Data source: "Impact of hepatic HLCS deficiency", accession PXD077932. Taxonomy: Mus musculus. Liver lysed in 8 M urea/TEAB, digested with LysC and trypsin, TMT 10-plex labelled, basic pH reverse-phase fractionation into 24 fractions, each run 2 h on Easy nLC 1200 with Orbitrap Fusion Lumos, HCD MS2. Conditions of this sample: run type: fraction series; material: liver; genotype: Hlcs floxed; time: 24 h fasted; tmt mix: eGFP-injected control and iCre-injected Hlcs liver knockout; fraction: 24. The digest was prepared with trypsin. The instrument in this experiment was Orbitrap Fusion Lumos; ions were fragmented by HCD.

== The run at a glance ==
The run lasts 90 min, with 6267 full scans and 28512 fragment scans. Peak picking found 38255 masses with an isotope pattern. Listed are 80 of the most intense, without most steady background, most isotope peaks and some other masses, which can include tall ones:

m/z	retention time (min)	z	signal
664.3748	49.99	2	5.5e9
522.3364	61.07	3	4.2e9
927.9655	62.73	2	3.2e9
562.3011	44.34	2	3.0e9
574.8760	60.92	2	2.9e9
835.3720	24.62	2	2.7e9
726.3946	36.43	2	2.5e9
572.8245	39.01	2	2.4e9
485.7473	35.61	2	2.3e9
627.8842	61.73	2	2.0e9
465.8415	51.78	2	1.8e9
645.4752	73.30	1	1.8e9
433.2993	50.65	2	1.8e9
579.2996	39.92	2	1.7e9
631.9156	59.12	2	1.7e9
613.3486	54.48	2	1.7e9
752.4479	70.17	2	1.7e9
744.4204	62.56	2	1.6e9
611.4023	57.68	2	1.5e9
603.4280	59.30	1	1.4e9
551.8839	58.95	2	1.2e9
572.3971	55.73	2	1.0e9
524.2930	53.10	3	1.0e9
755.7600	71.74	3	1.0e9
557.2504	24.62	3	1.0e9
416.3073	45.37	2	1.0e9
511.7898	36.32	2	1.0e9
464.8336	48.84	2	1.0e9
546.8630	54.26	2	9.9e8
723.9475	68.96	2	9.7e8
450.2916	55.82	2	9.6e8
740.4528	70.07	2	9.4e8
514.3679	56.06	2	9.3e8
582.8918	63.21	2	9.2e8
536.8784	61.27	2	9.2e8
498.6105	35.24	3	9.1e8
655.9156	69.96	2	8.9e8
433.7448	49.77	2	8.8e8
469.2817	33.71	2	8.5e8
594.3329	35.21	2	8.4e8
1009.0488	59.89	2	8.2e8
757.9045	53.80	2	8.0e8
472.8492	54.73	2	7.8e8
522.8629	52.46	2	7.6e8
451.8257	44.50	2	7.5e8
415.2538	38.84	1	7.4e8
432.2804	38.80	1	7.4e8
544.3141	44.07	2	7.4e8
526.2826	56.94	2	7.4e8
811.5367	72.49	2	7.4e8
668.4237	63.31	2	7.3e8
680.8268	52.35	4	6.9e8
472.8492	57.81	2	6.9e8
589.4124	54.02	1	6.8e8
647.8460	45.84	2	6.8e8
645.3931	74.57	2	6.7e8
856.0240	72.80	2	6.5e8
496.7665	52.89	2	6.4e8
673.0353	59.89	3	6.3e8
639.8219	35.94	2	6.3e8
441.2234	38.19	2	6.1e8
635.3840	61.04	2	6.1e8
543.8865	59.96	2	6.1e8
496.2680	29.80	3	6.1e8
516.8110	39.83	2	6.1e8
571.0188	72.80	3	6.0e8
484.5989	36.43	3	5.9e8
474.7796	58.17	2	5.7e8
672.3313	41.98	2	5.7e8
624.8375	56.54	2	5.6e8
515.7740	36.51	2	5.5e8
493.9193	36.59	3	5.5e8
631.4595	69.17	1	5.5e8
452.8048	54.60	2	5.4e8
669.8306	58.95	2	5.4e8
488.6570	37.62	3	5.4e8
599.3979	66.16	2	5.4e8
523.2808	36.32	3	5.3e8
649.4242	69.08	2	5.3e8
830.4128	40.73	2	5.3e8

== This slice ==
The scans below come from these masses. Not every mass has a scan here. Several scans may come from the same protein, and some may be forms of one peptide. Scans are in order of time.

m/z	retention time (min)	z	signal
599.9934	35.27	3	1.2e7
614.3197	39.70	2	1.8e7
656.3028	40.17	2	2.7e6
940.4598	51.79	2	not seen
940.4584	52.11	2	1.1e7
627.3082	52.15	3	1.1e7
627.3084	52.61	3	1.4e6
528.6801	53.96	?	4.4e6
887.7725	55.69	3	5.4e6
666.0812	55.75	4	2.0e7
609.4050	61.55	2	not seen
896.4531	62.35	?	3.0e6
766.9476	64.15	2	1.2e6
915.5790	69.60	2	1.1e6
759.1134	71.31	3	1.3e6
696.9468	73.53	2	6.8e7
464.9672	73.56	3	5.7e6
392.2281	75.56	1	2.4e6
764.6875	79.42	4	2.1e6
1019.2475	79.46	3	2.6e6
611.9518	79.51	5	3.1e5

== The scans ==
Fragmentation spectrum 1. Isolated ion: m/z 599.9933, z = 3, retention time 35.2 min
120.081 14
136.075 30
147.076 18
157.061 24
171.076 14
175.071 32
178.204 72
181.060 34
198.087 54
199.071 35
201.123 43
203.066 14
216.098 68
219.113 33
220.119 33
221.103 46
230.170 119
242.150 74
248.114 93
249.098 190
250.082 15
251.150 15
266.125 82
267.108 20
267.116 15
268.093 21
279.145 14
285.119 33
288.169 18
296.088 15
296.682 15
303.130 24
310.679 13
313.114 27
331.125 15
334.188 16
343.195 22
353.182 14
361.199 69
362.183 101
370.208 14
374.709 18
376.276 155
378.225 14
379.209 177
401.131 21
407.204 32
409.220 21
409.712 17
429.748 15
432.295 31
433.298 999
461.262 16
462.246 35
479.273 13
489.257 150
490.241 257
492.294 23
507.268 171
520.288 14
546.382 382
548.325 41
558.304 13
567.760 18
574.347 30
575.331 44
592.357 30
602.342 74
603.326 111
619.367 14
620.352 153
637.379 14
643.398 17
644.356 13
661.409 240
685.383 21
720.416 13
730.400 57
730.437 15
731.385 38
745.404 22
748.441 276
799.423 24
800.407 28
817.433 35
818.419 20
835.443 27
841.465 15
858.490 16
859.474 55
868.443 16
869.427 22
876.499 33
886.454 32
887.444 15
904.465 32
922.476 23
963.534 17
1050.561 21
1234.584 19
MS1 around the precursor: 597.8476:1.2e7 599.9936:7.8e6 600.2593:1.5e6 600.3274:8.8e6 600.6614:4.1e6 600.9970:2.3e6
Assignment: QHLQIQSSQSDLGK(tmt)
ID confidence: confident
Close rivals: none in contention
From: Glycine N-acyltransferase-like protein Keg1 (Keg1, Q9DCY0)
Identified fragments:
internal-SS-CO 147.08
internal-SS-H2O 157.06
internal-SS 175.07
internal-QS-H2O 198.09
internal-SD 203.07
internal-QS 216.10
whole tag 230.17
internal-LQ 242.15
b2-H2O 248.11
b2-NH3 249.10
internal-HL 251.15
b2 266.13
internal-QSS-H2O 285.12
internal-QSS 303.13
b5++ 310.68
internal-QSD-H2O 313.11
internal-QSD 331.13
b3-H2O 361.20
b3-NH3 362.18
internal-QIQ 370.21
b6++ 374.71
y1 376.28
b3 379.21
b7-H2O++ 409.22
b7-NH3++ 409.71
y6-H2O++ 429.75
y2 433.30
a4 479.27
b4-H2O 489.26
b4-NH3 490.24
internal-HLQI 492.29
b4 507.27
y3 546.38
a5 592.36
b5-H2O 602.34
b5-NH3 603.33
b5 620.35
y4-H2O 643.40
y4 661.41
b6-H2O 730.40
y5-H2O 730.44
b6-NH3 731.39
y5 748.44
b7-H2O 817.43
b7-NH3 818.42
b7 835.44
y6-H2O 858.49
y6-NH3 859.47
y6 876.50
b8-H2O 904.47
b8 922.48
y7 963.53
y8 1050.56
b11-H2O 1234.58

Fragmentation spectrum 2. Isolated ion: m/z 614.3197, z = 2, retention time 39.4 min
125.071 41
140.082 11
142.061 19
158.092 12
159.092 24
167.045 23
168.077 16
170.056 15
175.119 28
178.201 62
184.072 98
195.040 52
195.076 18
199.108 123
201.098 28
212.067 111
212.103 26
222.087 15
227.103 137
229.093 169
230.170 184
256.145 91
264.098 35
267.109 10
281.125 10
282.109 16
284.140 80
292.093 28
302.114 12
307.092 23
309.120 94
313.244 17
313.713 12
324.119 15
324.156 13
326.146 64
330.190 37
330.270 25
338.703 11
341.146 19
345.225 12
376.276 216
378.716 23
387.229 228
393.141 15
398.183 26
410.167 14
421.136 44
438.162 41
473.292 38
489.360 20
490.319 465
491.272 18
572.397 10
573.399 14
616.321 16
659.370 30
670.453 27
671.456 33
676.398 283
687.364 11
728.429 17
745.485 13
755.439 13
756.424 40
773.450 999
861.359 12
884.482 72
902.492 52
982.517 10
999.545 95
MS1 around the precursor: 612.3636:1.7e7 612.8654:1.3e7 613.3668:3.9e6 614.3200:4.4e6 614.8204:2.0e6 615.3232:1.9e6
Assignment: NNPEPWNK(tmt)
ID confidence: confident
Close rivals: none in contention
From: Cytochrome c oxidase subunit NDUFA4 (Ndufa4, Q62425)
Identified fragments:
Imm-W 159.09
internal-PE-CO 199.11
a2 201.10
b2-NH3 212.07
internal-NP 212.10
internal-PE 227.10
b2 229.09
whole tag 230.17
internal-PW-CO 256.15
internal-PW 284.14
b3-NH3 309.12
internal-PEP 324.16
b3 326.15
internal-NPE 341.15
y1 376.28
y4-NH3++ 378.72
y4++ 387.23
internal-PWN 398.18
b4-NH3 438.16
y2-NH3 473.29
y2 490.32
y6-H2O++ 491.27
y3-NH3 659.37
y3 676.40
y4-H2O 755.44
y4-NH3 756.42
y4 773.45
y5-H2O 884.48
y5 902.49
y6-NH3 982.52
y6 999.55

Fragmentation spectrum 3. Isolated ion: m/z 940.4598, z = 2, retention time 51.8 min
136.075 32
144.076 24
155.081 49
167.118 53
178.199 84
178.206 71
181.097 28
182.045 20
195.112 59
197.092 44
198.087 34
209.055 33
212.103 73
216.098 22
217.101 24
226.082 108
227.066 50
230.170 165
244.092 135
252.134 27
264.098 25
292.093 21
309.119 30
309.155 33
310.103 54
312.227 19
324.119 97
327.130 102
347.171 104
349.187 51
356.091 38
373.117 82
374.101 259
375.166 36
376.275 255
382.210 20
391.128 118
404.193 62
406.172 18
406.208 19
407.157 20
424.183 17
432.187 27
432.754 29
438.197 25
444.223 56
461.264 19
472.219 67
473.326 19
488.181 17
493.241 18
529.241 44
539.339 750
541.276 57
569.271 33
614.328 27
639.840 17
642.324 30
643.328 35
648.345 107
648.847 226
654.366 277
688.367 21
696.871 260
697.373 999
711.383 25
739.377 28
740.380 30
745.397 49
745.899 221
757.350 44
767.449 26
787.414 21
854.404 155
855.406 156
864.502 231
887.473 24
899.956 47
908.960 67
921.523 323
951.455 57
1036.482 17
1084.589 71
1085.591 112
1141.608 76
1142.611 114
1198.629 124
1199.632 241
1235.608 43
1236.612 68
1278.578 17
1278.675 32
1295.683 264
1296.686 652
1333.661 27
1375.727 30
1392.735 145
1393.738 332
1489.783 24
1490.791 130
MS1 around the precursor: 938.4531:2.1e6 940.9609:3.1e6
Assignment: QDM(ox)PPPGGYGPIDYK(tmt)
ID confidence: confident
Close rivals: none in contention
From: NADH dehydrogenase [ubiquinone] 1 alpha subcomplex subunit 13 (Ndufa13, Q9ERS2)
Identified fragments:
Imm-Y 136.08
internal-PGG 212.10
a2 216.10
b2-H2O 226.08
b2-NH3 227.07
whole tag 230.17
b2 244.09
internal-PPG 252.13
internal-PPGG 309.16
b3-CH4SO 327.13
internal-PPPG 349.19
b3-H2O 373.12
b3-NH3 374.10
internal-PGGY 375.17
y1 376.28
b3 391.13
internal-PPPGG 406.21
b4-CH4SO 424.18
internal-PGGYG 432.19
internal-PPGGY 472.22
b4 488.18
internal-PPGGYG 529.24
y2 539.34
internal-PPPGGY 569.27
y10++ 648.35
y3 654.37
y11++ 696.87
y12++ 745.40
y4 767.45
y5 864.50
y6 921.52
y7 1084.59
y8 1141.61
y9 1198.63
y10 1295.68
y11 1392.74
y12 1489.78

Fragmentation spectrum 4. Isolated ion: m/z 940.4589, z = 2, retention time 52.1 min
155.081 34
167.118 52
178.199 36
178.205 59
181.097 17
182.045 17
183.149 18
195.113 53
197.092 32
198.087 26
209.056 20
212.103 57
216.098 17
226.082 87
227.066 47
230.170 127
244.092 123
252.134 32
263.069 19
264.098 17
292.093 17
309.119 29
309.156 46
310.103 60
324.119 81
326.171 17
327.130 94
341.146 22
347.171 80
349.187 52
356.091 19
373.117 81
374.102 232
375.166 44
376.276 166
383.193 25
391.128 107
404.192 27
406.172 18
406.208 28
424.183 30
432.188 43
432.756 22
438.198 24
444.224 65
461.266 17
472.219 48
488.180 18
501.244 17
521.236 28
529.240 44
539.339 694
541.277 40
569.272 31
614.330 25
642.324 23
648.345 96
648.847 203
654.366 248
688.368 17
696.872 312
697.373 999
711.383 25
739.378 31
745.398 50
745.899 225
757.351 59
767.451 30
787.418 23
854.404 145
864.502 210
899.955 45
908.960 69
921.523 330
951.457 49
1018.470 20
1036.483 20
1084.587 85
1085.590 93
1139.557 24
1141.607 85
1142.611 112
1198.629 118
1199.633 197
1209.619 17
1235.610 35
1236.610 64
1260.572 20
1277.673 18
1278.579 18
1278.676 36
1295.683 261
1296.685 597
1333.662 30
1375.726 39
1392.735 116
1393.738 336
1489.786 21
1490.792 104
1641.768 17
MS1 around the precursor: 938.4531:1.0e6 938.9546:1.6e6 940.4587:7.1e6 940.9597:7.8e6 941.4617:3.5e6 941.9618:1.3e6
The same precursor as scan 3 and at about the same time. The peaks in common include scan 3's y8, y9, y10, y10++, y11, y11++, y12 and y12++.
Assignment: QDM(ox)PPPGGYGPIDYK(tmt)
ID confidence: confident
Close rivals: none in contention
From: NADH dehydrogenase [ubiquinone] 1 alpha subcomplex subunit 13 (Ndufa13, Q9ERS2)
Identified fragments:
internal-PG 155.08
internal-PP-CO 167.12
internal-PP 195.11
internal-PGG 212.10
a2 216.10
b2-H2O 226.08
b2-NH3 227.07
whole tag 230.17
b2 244.09
internal-PPG 252.13
internal-DM(ox) 263.07
internal-PPGG 309.16
internal-PID 326.17
b3-CH4SO 327.13
internal-PPPG 349.19
b3-H2O 373.12
b3-NH3 374.10
internal-PGGY 375.17
y1 376.28
internal-GPID 383.19
b3 391.13
internal-PPPGG 406.21
b4-CH4SO 424.18
internal-PGGYG 432.19
internal-PPGGY 472.22
b4 488.18
b5-CH4SO 521.24
internal-PPGGYG 529.24
y2 539.34
internal-PPPGGY 569.27
y10++ 648.35
y3 654.37
y11++ 696.87
y12++ 745.40
y4 767.45
y5 864.50
y6 921.52
y7 1084.59
y7 13C 1085.59
y8 1141.61
y8 13C 1142.61
y9 1198.63
y10-H2O 1277.67
y10 1295.68
y11 1392.74
y12 1489.79

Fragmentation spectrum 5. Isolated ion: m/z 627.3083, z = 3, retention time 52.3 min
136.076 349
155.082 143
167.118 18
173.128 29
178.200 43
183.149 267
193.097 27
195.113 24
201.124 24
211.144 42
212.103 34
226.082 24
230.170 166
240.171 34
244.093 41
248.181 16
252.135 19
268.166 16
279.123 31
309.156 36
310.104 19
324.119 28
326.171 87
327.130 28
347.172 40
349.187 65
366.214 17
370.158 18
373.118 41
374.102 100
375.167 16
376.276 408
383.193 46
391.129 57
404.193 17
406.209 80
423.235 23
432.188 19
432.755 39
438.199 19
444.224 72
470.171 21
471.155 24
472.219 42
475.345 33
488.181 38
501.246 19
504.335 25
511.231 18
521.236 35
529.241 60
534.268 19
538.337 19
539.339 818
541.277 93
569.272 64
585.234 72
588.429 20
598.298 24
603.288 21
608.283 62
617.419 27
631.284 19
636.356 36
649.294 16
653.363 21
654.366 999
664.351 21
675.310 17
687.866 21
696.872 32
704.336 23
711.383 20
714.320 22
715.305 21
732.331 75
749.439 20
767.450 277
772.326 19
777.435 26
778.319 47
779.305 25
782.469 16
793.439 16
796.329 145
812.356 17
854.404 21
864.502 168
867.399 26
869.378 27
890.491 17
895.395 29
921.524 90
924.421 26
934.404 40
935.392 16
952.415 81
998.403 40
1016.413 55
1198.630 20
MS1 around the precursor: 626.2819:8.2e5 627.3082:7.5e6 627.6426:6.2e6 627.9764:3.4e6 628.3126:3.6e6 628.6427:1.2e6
The same neutral mass as scan 4, in a different charge state and at about the same time. The peaks in common include that scan's y1, y2, y3, y4, y5, y6, y9 and y11++.
Assignment: QDM(ox)PPPGGYGPIDYK(tmt)
ID confidence: confident
Close rivals: none in contention
From: NADH dehydrogenase [ubiquinone] 1 alpha subcomplex subunit 13 (Ndufa13, Q9ERS2)
Identified fragments:
Imm-Y 136.08
internal-PG 155.08
internal-PP-CO 167.12
internal-PI-CO 183.15
internal-PP 195.11
internal-PI 211.14
internal-PGG 212.10
b2-H2O 226.08
whole tag 230.17
b2 244.09
internal-PPG 252.14
internal-GPI 268.17
internal-PPGG 309.16
internal-PID 326.17
b3-CH4SO 327.13
internal-PPPG 349.19
b3-H2O 373.12
b3-NH3 374.10
internal-PGGY 375.17
y1 376.28
internal-GPID 383.19
b3 391.13
internal-PPPGG 406.21
internal-PGGYG 432.19
y5++ 432.76
b4-H2O 470.17
b4-NH3 471.16
internal-PPGGY 472.22
b4 488.18
b5-CH4SO 521.24
internal-PPGGYG 529.24
y2 539.34
internal-PPPGGY 569.27
b5 585.23
y3-H2O 636.36
y3 654.37
b7-CH4SO 675.31
y11-H2O++ 687.87
y11++ 696.87
b8-CH4SO 732.33
y4-H2O 749.44
y4 767.45
b8-H2O 778.32
b8-NH3 779.31
b8 796.33
y5 864.50
b9-CH4SO 895.40
y6 921.52
b10-CH4SO 952.42
b10-H2O 998.40
b10 1016.41
y9 1198.63

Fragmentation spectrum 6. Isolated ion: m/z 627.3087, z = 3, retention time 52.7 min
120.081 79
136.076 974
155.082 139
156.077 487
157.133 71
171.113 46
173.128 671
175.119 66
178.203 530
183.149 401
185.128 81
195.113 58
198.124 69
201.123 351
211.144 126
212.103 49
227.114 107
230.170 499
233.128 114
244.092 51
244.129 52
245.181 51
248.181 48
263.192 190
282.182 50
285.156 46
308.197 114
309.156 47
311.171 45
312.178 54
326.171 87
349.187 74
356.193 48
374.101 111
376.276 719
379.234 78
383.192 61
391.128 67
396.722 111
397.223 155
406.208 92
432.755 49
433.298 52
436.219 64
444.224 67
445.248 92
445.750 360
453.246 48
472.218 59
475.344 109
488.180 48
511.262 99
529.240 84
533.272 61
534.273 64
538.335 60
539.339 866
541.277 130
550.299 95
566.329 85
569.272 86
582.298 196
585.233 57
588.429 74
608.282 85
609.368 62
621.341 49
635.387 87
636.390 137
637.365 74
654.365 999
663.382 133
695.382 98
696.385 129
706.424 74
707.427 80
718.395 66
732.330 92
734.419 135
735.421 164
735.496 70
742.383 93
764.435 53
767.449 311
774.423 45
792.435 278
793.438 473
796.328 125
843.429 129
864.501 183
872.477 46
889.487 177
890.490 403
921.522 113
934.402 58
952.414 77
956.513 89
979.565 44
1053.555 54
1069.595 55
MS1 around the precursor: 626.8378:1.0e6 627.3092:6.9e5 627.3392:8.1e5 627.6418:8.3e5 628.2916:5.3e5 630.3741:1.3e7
Same neutral mass as scan 3, at another charge. Shared peaks include scan 3's b3, b4, y1, y2, y3, y4, y5 and y6.
Assignment: QDM(ox)PPPGGYGPIDYK(tmt)
ID confidence: confident
Close rivals: none in contention
From: NADH dehydrogenase [ubiquinone] 1 alpha subcomplex subunit 13 (Ndufa13, Q9ERS2)
Identified fragments:
Imm-Y 136.08
internal-PGG 212.10
whole tag 230.17
b2 244.09
internal-PPGG 309.16
internal-PID 326.17
internal-PPPG 349.19
b3-NH3 374.10
y1 376.28
internal-GPID 383.19
b3 391.13
internal-PPPGG 406.21
y5++ 432.76
internal-PPGGY 472.22
b4 488.18
internal-PPGGYG 529.24
y2 539.34
internal-PPPGGY 569.27
b5 585.23
y3 654.37
b8-CH4SO 732.33
y4 767.45
b8 796.33
y5 864.50
y6 921.52
b10-CH4SO 952.41

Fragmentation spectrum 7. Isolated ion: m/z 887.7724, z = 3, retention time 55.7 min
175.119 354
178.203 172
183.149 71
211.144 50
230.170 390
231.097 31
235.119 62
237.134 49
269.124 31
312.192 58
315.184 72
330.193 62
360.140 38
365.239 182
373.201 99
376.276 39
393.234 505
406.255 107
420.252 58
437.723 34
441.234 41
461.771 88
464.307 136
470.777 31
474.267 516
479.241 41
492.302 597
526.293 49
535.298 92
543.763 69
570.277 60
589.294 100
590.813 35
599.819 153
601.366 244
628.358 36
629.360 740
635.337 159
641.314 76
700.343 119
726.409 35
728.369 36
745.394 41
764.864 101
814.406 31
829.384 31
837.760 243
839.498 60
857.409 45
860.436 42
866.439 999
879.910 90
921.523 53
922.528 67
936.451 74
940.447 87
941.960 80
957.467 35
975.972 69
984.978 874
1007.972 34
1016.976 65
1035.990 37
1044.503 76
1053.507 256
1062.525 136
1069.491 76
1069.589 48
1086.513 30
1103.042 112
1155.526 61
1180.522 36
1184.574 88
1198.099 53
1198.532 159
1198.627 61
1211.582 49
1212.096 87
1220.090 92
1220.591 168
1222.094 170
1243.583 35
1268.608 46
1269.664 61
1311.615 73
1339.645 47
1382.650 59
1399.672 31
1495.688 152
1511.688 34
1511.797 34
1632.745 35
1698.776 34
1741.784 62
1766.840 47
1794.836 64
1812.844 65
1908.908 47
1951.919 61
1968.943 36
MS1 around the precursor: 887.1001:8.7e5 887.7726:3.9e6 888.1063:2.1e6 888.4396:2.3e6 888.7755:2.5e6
Assignment: (tmt)-YVHPLTEEAIEEM(ox)ERDGLER
ID confidence: confident
Close rivals: none in contention
From: Ferrochelatase, mitochondrial (Fech, P22315)
Identified fragments:
y1 175.12
internal-PL-CO 183.15
internal-PL 211.14
whole tag 230.17
internal-TE 231.10
internal-HP 235.12
internal-VH 237.13
internal-PLT 312.19
b3++ 315.18
internal-TEE 360.14
a1 365.24
y6++ 373.20
b1 393.23
b5++ 420.25
y7++ 437.72
internal-PLTE 441.23
b6-H2O++ 461.77
a2 464.31
b6++ 470.78
y4 474.27
b2 492.30
b7-H2O++ 526.29
b7++ 535.30
internal-PLTEE 570.28
y5 589.29
b8-H2O++ 590.81
b8++ 599.82
a3 601.37
b3 629.36
b9++ 635.34
internal-PLTEEA 641.31
b4 726.41
y6-NH3 728.37
y6 745.39
b5 839.50
y7-NH3 857.41
precursor-CH4SO+++ 866.44
b6-H2O 922.53
y17-CH4SO++ 984.98
y17-H2O++ 1007.97
y17++ 1016.98
b7 1069.59
y9-CH4SO 1086.51
b8 1198.63
b9 1269.66
y12-CH4SO 1399.67
b11 1511.80
y17-CH4SO 1968.94

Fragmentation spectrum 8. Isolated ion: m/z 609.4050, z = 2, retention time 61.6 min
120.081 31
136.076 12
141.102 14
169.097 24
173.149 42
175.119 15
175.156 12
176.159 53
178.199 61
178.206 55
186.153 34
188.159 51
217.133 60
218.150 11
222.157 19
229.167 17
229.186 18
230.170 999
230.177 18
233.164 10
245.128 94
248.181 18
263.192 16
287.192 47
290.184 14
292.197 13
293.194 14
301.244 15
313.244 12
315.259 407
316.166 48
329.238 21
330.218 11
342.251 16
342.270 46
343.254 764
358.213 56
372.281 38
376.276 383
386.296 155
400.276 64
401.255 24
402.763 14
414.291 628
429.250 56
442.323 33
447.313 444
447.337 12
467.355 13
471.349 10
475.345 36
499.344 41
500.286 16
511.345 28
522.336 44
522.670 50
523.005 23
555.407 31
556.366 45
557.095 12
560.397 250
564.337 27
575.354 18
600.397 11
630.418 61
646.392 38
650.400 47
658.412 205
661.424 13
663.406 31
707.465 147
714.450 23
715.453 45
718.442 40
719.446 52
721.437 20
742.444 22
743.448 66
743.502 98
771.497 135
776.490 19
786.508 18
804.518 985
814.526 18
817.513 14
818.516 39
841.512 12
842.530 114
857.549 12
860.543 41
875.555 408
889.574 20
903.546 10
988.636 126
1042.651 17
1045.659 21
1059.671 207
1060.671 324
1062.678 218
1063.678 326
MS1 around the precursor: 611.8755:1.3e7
Assignment: (tmt)-LAPFIAK(tmt)
ID confidence: tentative
Close rivals: (tmt)-IAPFIAK(tmt), tentative
I/L variants: identical fragment masses.
From: Ferrochelatase, mitochondrial (Fech, P22315) (or a close relative)
Identified fragments (best match):
Imm-F 120.08
internal-AP-CO 141.10
internal-AP 169.10
internal-PF-CO 217.13
whole tag 230.17
internal-PF 245.13
a1 315.26
internal-APF 316.17
b1 343.25
internal-PFI 358.21
y1 376.28
a2 386.30
y5++ 402.76
b2 414.29
internal-APFI 429.25
y2 447.31
b3 511.35
y3 560.40
precursor-H2O++ 600.40
a4 630.42
b4 658.41
y4 707.47
a5 743.50
b5 771.50
y5 804.52
b6 842.53
y6 875.56

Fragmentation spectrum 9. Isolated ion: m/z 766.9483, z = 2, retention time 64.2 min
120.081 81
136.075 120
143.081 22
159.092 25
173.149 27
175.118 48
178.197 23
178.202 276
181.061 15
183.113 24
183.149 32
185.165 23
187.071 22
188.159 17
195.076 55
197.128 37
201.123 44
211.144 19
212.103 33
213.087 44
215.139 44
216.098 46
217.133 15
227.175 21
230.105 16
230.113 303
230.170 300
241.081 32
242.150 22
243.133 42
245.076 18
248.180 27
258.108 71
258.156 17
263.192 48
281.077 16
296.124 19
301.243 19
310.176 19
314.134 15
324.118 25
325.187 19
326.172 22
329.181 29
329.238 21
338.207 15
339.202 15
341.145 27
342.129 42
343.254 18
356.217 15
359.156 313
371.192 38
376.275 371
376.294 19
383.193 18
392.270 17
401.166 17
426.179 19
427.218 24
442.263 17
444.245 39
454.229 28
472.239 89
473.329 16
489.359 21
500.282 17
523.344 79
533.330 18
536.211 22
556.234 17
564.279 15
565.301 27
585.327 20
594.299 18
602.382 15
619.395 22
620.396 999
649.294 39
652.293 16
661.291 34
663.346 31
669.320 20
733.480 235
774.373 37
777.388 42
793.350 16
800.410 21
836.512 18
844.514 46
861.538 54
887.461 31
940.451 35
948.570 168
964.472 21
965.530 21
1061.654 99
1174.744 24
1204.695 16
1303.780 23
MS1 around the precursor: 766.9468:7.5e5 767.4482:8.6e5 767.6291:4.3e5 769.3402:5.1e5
Assignment: TQEILSQLPFK(tmt)
ID confidence: confident
Close rivals: none in contention
From: Glutaredoxin-1 (Glrx, Q9QUH0)
Identified fragments:
Imm-F 120.08
internal-LS-H2O 183.11
internal-LP-CO 183.15
internal-LS 201.12
internal-LP 211.14
b2-H2O 212.10
b2-NH3 213.09
internal-EI-CO 215.14
internal-SQ 216.10
internal-IL 227.18
b2 230.11
whole tag 230.17
internal-QL 242.15
internal-EI 243.13
internal-QE 258.11
internal-LSQ 329.18
internal-EIL-H2O 338.21
internal-QLP 339.20
b3-H2O 341.15
b3-NH3 342.13
internal-EIL 356.22
b3 359.16
internal-QEI 371.19
y1 376.28
internal-ILSQ 442.26
a4 444.25
b4-H2O 454.23
b4 472.24
y2 523.34
b5 585.33
y3-H2O 602.38
y3 620.40
y4 733.48
b7 800.41
y5-NH3 844.51
y5 861.54
y6 948.57
y7 1061.65
y8 1174.74
y9 1303.78

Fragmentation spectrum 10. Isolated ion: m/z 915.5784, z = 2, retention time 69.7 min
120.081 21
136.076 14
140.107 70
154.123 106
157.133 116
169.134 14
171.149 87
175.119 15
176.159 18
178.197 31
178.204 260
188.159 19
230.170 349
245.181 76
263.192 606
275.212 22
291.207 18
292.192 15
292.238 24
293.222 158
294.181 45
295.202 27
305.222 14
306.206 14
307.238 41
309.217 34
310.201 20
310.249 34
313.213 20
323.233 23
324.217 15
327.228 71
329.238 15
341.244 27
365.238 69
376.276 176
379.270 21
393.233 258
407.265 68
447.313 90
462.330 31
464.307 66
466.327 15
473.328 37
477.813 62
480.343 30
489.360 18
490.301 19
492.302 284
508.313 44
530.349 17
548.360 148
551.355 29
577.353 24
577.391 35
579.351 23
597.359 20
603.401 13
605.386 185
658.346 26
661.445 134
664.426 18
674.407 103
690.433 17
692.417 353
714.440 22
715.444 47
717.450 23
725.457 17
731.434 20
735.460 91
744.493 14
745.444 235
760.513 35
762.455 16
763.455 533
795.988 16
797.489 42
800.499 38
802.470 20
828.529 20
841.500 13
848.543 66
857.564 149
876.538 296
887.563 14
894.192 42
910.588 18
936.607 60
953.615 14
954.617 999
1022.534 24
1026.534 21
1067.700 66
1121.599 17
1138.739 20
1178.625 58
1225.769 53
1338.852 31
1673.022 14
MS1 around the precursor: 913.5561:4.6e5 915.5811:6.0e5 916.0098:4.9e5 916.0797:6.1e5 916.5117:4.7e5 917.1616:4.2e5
Assignment: (tmt)-YVISAIPPVLTAK(tmt)
ID confidence: confident
Close rivals: none in contention
From: Amine oxidase [flavin-containing] A (Maoa, Q64133)
Identified fragments:
Imm-Y 136.08
whole tag 230.17
internal-PPV 294.18
a1 365.24
y1 376.28
b1 393.23
internal-IPPV 407.27
y2 447.31
a2 464.31
y7++ 477.81
b2 492.30
internal-PPVLT 508.31
y3-H2O 530.35
y3 548.36
a3 577.39
internal-PPVLTA 579.35
b3 605.39
y4 661.45
a4 664.43
b4-H2O 674.41
b4 692.42
a5 735.46
b5-H2O 745.44
y5 760.51
b5 763.46
a6 848.54
y6 857.56
b6 876.54
y7-H2O 936.61
y7 954.62
y8 1067.70
y9 1138.74
y10 1225.77
y11 1338.85

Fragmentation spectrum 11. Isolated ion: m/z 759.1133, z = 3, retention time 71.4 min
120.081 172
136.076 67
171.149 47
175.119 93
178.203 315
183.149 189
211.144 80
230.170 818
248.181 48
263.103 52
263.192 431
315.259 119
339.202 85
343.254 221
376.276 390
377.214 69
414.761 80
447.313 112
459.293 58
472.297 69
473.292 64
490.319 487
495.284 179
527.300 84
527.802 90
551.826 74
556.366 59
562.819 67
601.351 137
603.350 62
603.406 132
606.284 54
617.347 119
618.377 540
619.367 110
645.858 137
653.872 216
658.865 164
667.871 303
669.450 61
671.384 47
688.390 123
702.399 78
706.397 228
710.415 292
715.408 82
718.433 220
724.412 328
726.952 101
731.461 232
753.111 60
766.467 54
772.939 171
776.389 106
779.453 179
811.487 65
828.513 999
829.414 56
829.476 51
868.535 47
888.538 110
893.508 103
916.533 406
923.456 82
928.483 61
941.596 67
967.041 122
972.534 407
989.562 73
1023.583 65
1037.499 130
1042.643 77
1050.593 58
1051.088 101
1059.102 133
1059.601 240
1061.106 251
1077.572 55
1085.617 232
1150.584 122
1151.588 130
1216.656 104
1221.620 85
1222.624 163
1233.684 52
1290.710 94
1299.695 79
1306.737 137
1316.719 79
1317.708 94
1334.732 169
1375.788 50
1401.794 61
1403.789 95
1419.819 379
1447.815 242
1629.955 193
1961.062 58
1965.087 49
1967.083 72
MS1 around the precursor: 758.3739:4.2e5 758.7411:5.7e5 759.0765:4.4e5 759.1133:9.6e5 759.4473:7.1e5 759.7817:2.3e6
Assignment: (tmt)-LFLDRDLMTLPIQNK(tmt)
ID confidence: confident
Close rivals: none in contention
From: Ferrochelatase, mitochondrial (Fech, P22315)
Identified fragments:
Imm-F 120.08
internal-LP-CO 183.15
internal-LP 211.14
whole tag 230.17
a1 315.26
internal-PIQ 339.20
b1 343.25
y1 376.28
y5++ 414.76
y2-NH3 473.29
b2 490.32
b6++ 495.28
b7++ 551.83
y3-NH3 601.35
b3 603.41
b8++ 617.35
y3 618.38
b9-H2O++ 658.87
b9++ 667.87
b10-H2O++ 715.41
b4 718.43
b10++ 724.41
y4 731.46
precursor-H2O+++ 753.11
b11++ 772.94
y11++ 779.45
y5-NH3 811.49
y5 828.51
b12++ 829.48
b13++ 893.51
y6 941.60
y14++ 967.04
b6-NH3 972.53
b6 989.56
y7 1042.64
b7-NH3 1085.62
b8-NH3 1216.66
b8 1233.68
a9 1306.74
b9-H2O 1316.72
b9-NH3 1317.71
b9 1334.73
y10 1401.79
a10 1419.82
b10 1447.82

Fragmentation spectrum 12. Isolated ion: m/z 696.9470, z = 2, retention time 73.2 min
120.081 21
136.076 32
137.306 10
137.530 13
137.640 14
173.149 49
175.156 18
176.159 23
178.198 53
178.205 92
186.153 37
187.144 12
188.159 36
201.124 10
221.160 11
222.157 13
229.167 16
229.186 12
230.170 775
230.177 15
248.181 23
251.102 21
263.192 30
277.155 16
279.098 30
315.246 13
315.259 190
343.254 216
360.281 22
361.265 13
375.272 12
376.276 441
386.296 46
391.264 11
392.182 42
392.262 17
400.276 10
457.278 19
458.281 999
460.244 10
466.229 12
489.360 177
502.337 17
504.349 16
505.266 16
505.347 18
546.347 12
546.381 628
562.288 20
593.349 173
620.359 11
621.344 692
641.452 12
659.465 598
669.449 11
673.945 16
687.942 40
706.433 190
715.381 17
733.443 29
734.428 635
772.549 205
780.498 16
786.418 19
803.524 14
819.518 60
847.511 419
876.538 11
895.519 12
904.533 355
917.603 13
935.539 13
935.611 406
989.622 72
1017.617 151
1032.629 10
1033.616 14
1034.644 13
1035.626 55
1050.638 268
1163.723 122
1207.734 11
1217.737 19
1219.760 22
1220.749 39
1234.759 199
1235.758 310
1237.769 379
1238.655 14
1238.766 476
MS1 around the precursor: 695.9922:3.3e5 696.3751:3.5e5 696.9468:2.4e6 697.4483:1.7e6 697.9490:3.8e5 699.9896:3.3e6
Assignment: (tmt)-LDYILGLK(tmt)
ID confidence: confident
Close rivals: none in contention
From: Small ribosomal subunit protein uS4 (Rps9, Q6ZWN5)
Identified fragments:
Imm-Y 136.08
whole tag 230.17
internal-DY-CO 251.10
internal-YI 277.16
internal-DY 279.10
a1 315.26
b1 343.25
y1 376.28
internal-DYI 392.18
b2 458.28
y2 489.36
internal-DYIL 505.27
y3 546.38
a3 593.35
b3 621.34
y4-H2O 641.45
y4 659.47
precursor-H2O++ 687.94
a4 706.43
b4 734.43
y5 772.55
a5 819.52
b5 847.51
a6 876.54
b6 904.53
y6 935.61
a7 989.62
b7 1017.62
y7-H2O 1032.63
y7-NH3 1033.62
y7 1050.64

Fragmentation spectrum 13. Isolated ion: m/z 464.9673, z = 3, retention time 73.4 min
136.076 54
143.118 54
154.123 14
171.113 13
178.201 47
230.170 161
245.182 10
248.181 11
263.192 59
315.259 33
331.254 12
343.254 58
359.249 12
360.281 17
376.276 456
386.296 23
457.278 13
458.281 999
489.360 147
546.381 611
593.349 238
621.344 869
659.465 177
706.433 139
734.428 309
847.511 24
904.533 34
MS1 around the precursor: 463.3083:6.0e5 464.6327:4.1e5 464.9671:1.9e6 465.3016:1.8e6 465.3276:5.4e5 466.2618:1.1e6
The same neutral mass as scan 12, at another charge and at about the same time. Shared peaks include scan 12's b3, b4, b5, b6, y1, y2, y3 and y4.
Assignment: (tmt)-LDYILGLK(tmt)
ID confidence: confident
Close rivals: none in contention
From: Small ribosomal subunit protein uS4 (Rps9, Q6ZWN5)
Identified fragments:
Imm-Y 136.08
internal-LG-CO 143.12
internal-LG 171.11
whole tag 230.17
y2++ 245.18
a1 315.26
b1 343.25
y1-NH3 359.25
y1 376.28
b2 458.28
y2 489.36
y3 546.38
a3 593.35
b3 621.34
y4 659.47
a4 706.43
b4 734.43
b5 847.51
b6 904.53

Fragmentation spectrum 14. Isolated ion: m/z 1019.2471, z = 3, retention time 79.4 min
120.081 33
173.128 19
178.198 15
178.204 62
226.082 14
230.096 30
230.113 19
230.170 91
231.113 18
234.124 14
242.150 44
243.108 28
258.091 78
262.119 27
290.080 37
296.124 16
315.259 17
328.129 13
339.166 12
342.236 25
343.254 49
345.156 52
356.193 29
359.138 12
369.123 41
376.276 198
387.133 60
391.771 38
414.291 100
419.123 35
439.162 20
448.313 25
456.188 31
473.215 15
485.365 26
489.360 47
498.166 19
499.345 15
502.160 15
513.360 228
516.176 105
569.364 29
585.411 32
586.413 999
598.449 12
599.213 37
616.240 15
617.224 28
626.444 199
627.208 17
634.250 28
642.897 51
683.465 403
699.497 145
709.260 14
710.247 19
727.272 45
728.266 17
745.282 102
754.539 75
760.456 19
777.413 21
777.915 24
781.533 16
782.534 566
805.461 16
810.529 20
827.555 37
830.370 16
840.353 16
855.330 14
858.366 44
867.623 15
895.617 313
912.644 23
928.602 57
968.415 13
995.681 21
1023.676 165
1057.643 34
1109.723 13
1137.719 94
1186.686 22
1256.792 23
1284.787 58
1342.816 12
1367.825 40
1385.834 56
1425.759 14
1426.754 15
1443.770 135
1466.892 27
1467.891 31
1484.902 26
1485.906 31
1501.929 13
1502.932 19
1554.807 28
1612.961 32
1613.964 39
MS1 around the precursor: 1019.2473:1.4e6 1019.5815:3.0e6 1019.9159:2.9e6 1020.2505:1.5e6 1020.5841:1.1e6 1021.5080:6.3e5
Assignment: (tmt)-LAVIGVLQNFTVQPC(cam)EETQIPLK(tmt)
ID confidence: confident
Close rivals: none in contention
From: Cytochrome P450 3A25 (Cyp3a25, O09158)
Identified fragments:
Imm-F 120.08
internal-PC(cam)-CO 230.10
internal-TQ 230.11
whole tag 230.17
internal-NF-CO 234.12
internal-LQ 242.15
internal-QN 243.11
internal-PC(cam) 258.09
internal-NF 262.12
internal-C(cam)E 290.08
a1 315.26
b1 343.25
internal-LQN 356.19
internal-PC(cam)E-H2O 369.12
y1 376.28
internal-PC(cam)E 387.13
b2 414.29
internal-C(cam)EE 419.12
a3 485.37
y2 489.36
b3 513.36
internal-PC(cam)EE 516.18
y3 586.41
a4 598.45
internal-PC(cam)EET 617.22
b4 626.44
b5 683.47
y4 699.50
internal-PC(cam)EETQ 745.28
a6 754.54
y11-H2O++ 777.41
y11-H2O++ 13C 777.92
b6 782.53
y5-NH3 810.53
y5 827.56
a7 867.62
b7 895.62
y6 928.60
a8 995.68
b8 1023.68
y7 1057.64
a9 1109.72
b9 1137.72
y8 1186.69
a10 1256.79
b10 1284.79
b11-H2O 1367.83
b11 1385.83
y10-H2O 1425.76
y10-NH3 1426.75
y10 1443.77
b12-H2O 1466.89
b12-H2O 13C 1467.89
b12 1484.90
b12 13C 1485.91
y11-NH3 1554.81
b13 1612.96
b13 13C 1613.96

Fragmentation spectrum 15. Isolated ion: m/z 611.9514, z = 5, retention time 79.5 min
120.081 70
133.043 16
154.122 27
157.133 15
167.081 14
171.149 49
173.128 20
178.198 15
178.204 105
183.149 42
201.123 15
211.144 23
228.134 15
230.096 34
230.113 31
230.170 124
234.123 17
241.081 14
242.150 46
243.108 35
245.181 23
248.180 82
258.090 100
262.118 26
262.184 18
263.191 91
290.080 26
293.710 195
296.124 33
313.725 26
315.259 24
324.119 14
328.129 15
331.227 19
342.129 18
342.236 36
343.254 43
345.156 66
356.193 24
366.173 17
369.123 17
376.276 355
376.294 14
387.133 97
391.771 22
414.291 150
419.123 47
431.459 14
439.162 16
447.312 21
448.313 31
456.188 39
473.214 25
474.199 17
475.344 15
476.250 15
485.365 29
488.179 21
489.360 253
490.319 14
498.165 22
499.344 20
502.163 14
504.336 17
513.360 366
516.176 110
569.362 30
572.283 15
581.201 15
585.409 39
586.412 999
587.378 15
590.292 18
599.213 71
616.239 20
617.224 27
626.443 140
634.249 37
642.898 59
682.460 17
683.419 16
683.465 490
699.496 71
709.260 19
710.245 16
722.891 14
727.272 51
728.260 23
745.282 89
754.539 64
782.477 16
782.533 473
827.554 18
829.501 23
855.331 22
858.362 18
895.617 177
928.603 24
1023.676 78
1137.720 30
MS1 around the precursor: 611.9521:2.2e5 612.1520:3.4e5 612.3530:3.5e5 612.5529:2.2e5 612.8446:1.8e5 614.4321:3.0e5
The same neutral mass as scan 14, at another charge and at about the same time. Shared peaks include scan 14's b8, b9, y1, y2, y3, y4, y5 and y6.
Assignment: (tmt)-LAVIGVLQNFTVQPC(cam)EETQIPLK(tmt)
ID confidence: confident
Close rivals: none in contention
From: Cytochrome P450 3A25 (Cyp3a25, O09158)
Identified fragments:
Imm-F 120.08
Imm-C(cam) 133.04
internal-TV-CO 173.13
internal-IP-CO 183.15
internal-TV 201.12
internal-IP 211.14
internal-VQ 228.13
internal-PC(cam)-CO 230.10
internal-TQ 230.11
whole tag 230.17
internal-NF-CO 234.12
internal-LQ 242.15
internal-QN 243.11
y2++ 245.18
internal-PC(cam) 258.09
internal-NF 262.12
internal-C(cam)E 290.08
y3++ 293.71
a1 315.26
b1 343.25
internal-LQN 356.19
internal-PC(cam)E-H2O 369.12
y1 376.28
internal-PC(cam)E 387.13
b2 414.29
internal-C(cam)EE 419.12
internal-FTVQ 476.25
a3 485.37
y2 489.36
b3 513.36
internal-PC(cam)EE 516.18
y3 586.41
internal-PC(cam)EET 617.22
b4 626.44
b5 683.47
y4 699.50
internal-PC(cam)EETQ 745.28
a6 754.54
b6 782.53
y5 827.55
b7 895.62
y6 928.60
b8 1023.68
b9 1137.72

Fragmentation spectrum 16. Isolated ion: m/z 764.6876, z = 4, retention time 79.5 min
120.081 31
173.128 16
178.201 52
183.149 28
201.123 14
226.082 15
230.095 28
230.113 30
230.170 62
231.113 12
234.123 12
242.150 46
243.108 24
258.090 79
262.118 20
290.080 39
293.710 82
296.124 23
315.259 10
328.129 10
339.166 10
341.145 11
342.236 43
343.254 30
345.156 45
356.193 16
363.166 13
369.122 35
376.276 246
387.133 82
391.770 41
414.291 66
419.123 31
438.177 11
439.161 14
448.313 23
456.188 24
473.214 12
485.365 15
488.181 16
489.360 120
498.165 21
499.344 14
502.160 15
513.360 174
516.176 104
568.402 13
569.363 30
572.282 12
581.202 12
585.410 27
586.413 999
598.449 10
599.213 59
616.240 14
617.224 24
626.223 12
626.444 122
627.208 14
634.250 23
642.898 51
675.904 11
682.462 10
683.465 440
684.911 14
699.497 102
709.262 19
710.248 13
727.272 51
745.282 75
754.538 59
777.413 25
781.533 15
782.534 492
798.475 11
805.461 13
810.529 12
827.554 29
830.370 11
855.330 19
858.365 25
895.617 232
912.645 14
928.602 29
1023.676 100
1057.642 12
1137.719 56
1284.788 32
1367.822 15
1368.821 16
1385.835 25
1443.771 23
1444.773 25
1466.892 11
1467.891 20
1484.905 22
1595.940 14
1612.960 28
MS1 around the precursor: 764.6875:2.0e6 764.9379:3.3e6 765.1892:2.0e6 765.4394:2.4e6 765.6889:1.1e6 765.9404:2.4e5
The same neutral mass as scan 15, in a different charge state and at about the same time. Shared peaks include scan 15's b9, y1, y2, y3, y3++, y4, y5 and y6.
Assignment: (tmt)-LAVIGVLQNFTVQPC(cam)EETQIPLK(tmt)
ID confidence: confident
Close rivals: none in contention
From: Cytochrome P450 3A25 (Cyp3a25, O09158)
Identified fragments:
Imm-F 120.08
internal-TV-CO 173.13
internal-TV 201.12
internal-PC(cam)-CO 230.10
internal-TQ 230.11
whole tag 230.17
internal-NF-CO 234.12
internal-LQ 242.15
internal-QN 243.11
internal-PC(cam) 258.09
internal-NF 262.12
internal-C(cam)E 290.08
y3++ 293.71
a1 315.26
b1 343.25
internal-NFT-H2O 345.16
internal-LQN 356.19
internal-NFT 363.17
internal-PC(cam)E-H2O 369.12
y1 376.28
internal-PC(cam)E 387.13
b2 414.29
internal-C(cam)EE 419.12
a3 485.37
y2 489.36
b3 513.36
internal-PC(cam)EE 516.18
y3-H2O 568.40
y3 586.41
a4 598.45
internal-PC(cam)EET 617.22
b4 626.44
b5 683.47
y4 699.50
internal-PC(cam)EETQ 745.28
a6 754.54
y11-H2O++ 777.41
b6 782.53
y5-NH3 810.53
y5 827.55
b7 895.62
y6 928.60
b8 1023.68
y7 1057.64
b9 1137.72
b10 1284.79
b11-H2O 1367.82
b11-NH3 1368.82
b11 1385.84
y10 1443.77
y10 13C 1444.77
b12-H2O 1466.89
b12 1484.91
b13-NH3 1595.94
b13 1612.96

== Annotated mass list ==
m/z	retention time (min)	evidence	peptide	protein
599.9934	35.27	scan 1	QHLQIQSSQSDLGK(tmt)	Keg1
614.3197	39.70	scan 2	NNPEPWNK(tmt)	Ndufa4
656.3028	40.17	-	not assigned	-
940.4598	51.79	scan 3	QDM(ox)PPPGGYGPIDYK(tmt)	Ndufa13
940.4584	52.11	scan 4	QDM(ox)PPPGGYGPIDYK(tmt)	Ndufa13
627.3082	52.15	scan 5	QDM(ox)PPPGGYGPIDYK(tmt)	Ndufa13
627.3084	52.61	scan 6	QDM(ox)PPPGGYGPIDYK(tmt)	Ndufa13
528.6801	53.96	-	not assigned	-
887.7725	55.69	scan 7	(tmt)-YVHPLTEEAIEEM(ox)ERDGLER	Fech
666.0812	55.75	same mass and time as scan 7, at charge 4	(tmt)-YVHPLTEEAIEEM(ox)ERDGLER	Fech
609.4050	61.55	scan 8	(tmt)-LAPFIAK(tmt) (I or L uncertain)	Fech (or a close relative)
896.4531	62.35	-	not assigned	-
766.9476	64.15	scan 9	TQEILSQLPFK(tmt)	Glrx
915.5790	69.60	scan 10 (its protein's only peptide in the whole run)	(tmt)-YVISAIPPVLTAK(tmt)	Maoa (rests on one peptide)
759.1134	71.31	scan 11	(tmt)-LFLDRDLMTLPIQNK(tmt)	Fech
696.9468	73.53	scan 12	(tmt)-LDYILGLK(tmt)	Rps9
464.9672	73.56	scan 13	(tmt)-LDYILGLK(tmt)	Rps9
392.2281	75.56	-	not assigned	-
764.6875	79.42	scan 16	(tmt)-LAVIGVLQNFTVQPC(cam)EETQIPLK(tmt)	Cyp3a25
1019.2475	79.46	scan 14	(tmt)-LAVIGVLQNFTVQPC(cam)EETQIPLK(tmt)	Cyp3a25
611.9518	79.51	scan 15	(tmt)-LAVIGVLQNFTVQPC(cam)EETQIPLK(tmt)	Cyp3a25

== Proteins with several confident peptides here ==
- Scans 7, 8 and 11: 3 peptides of Ferrochelatase, mitochondrial (Fech, P22315). These scans cover residues 91-112 and 164-183 of its 422 residues. 1 of the peptides could also come from a close relative.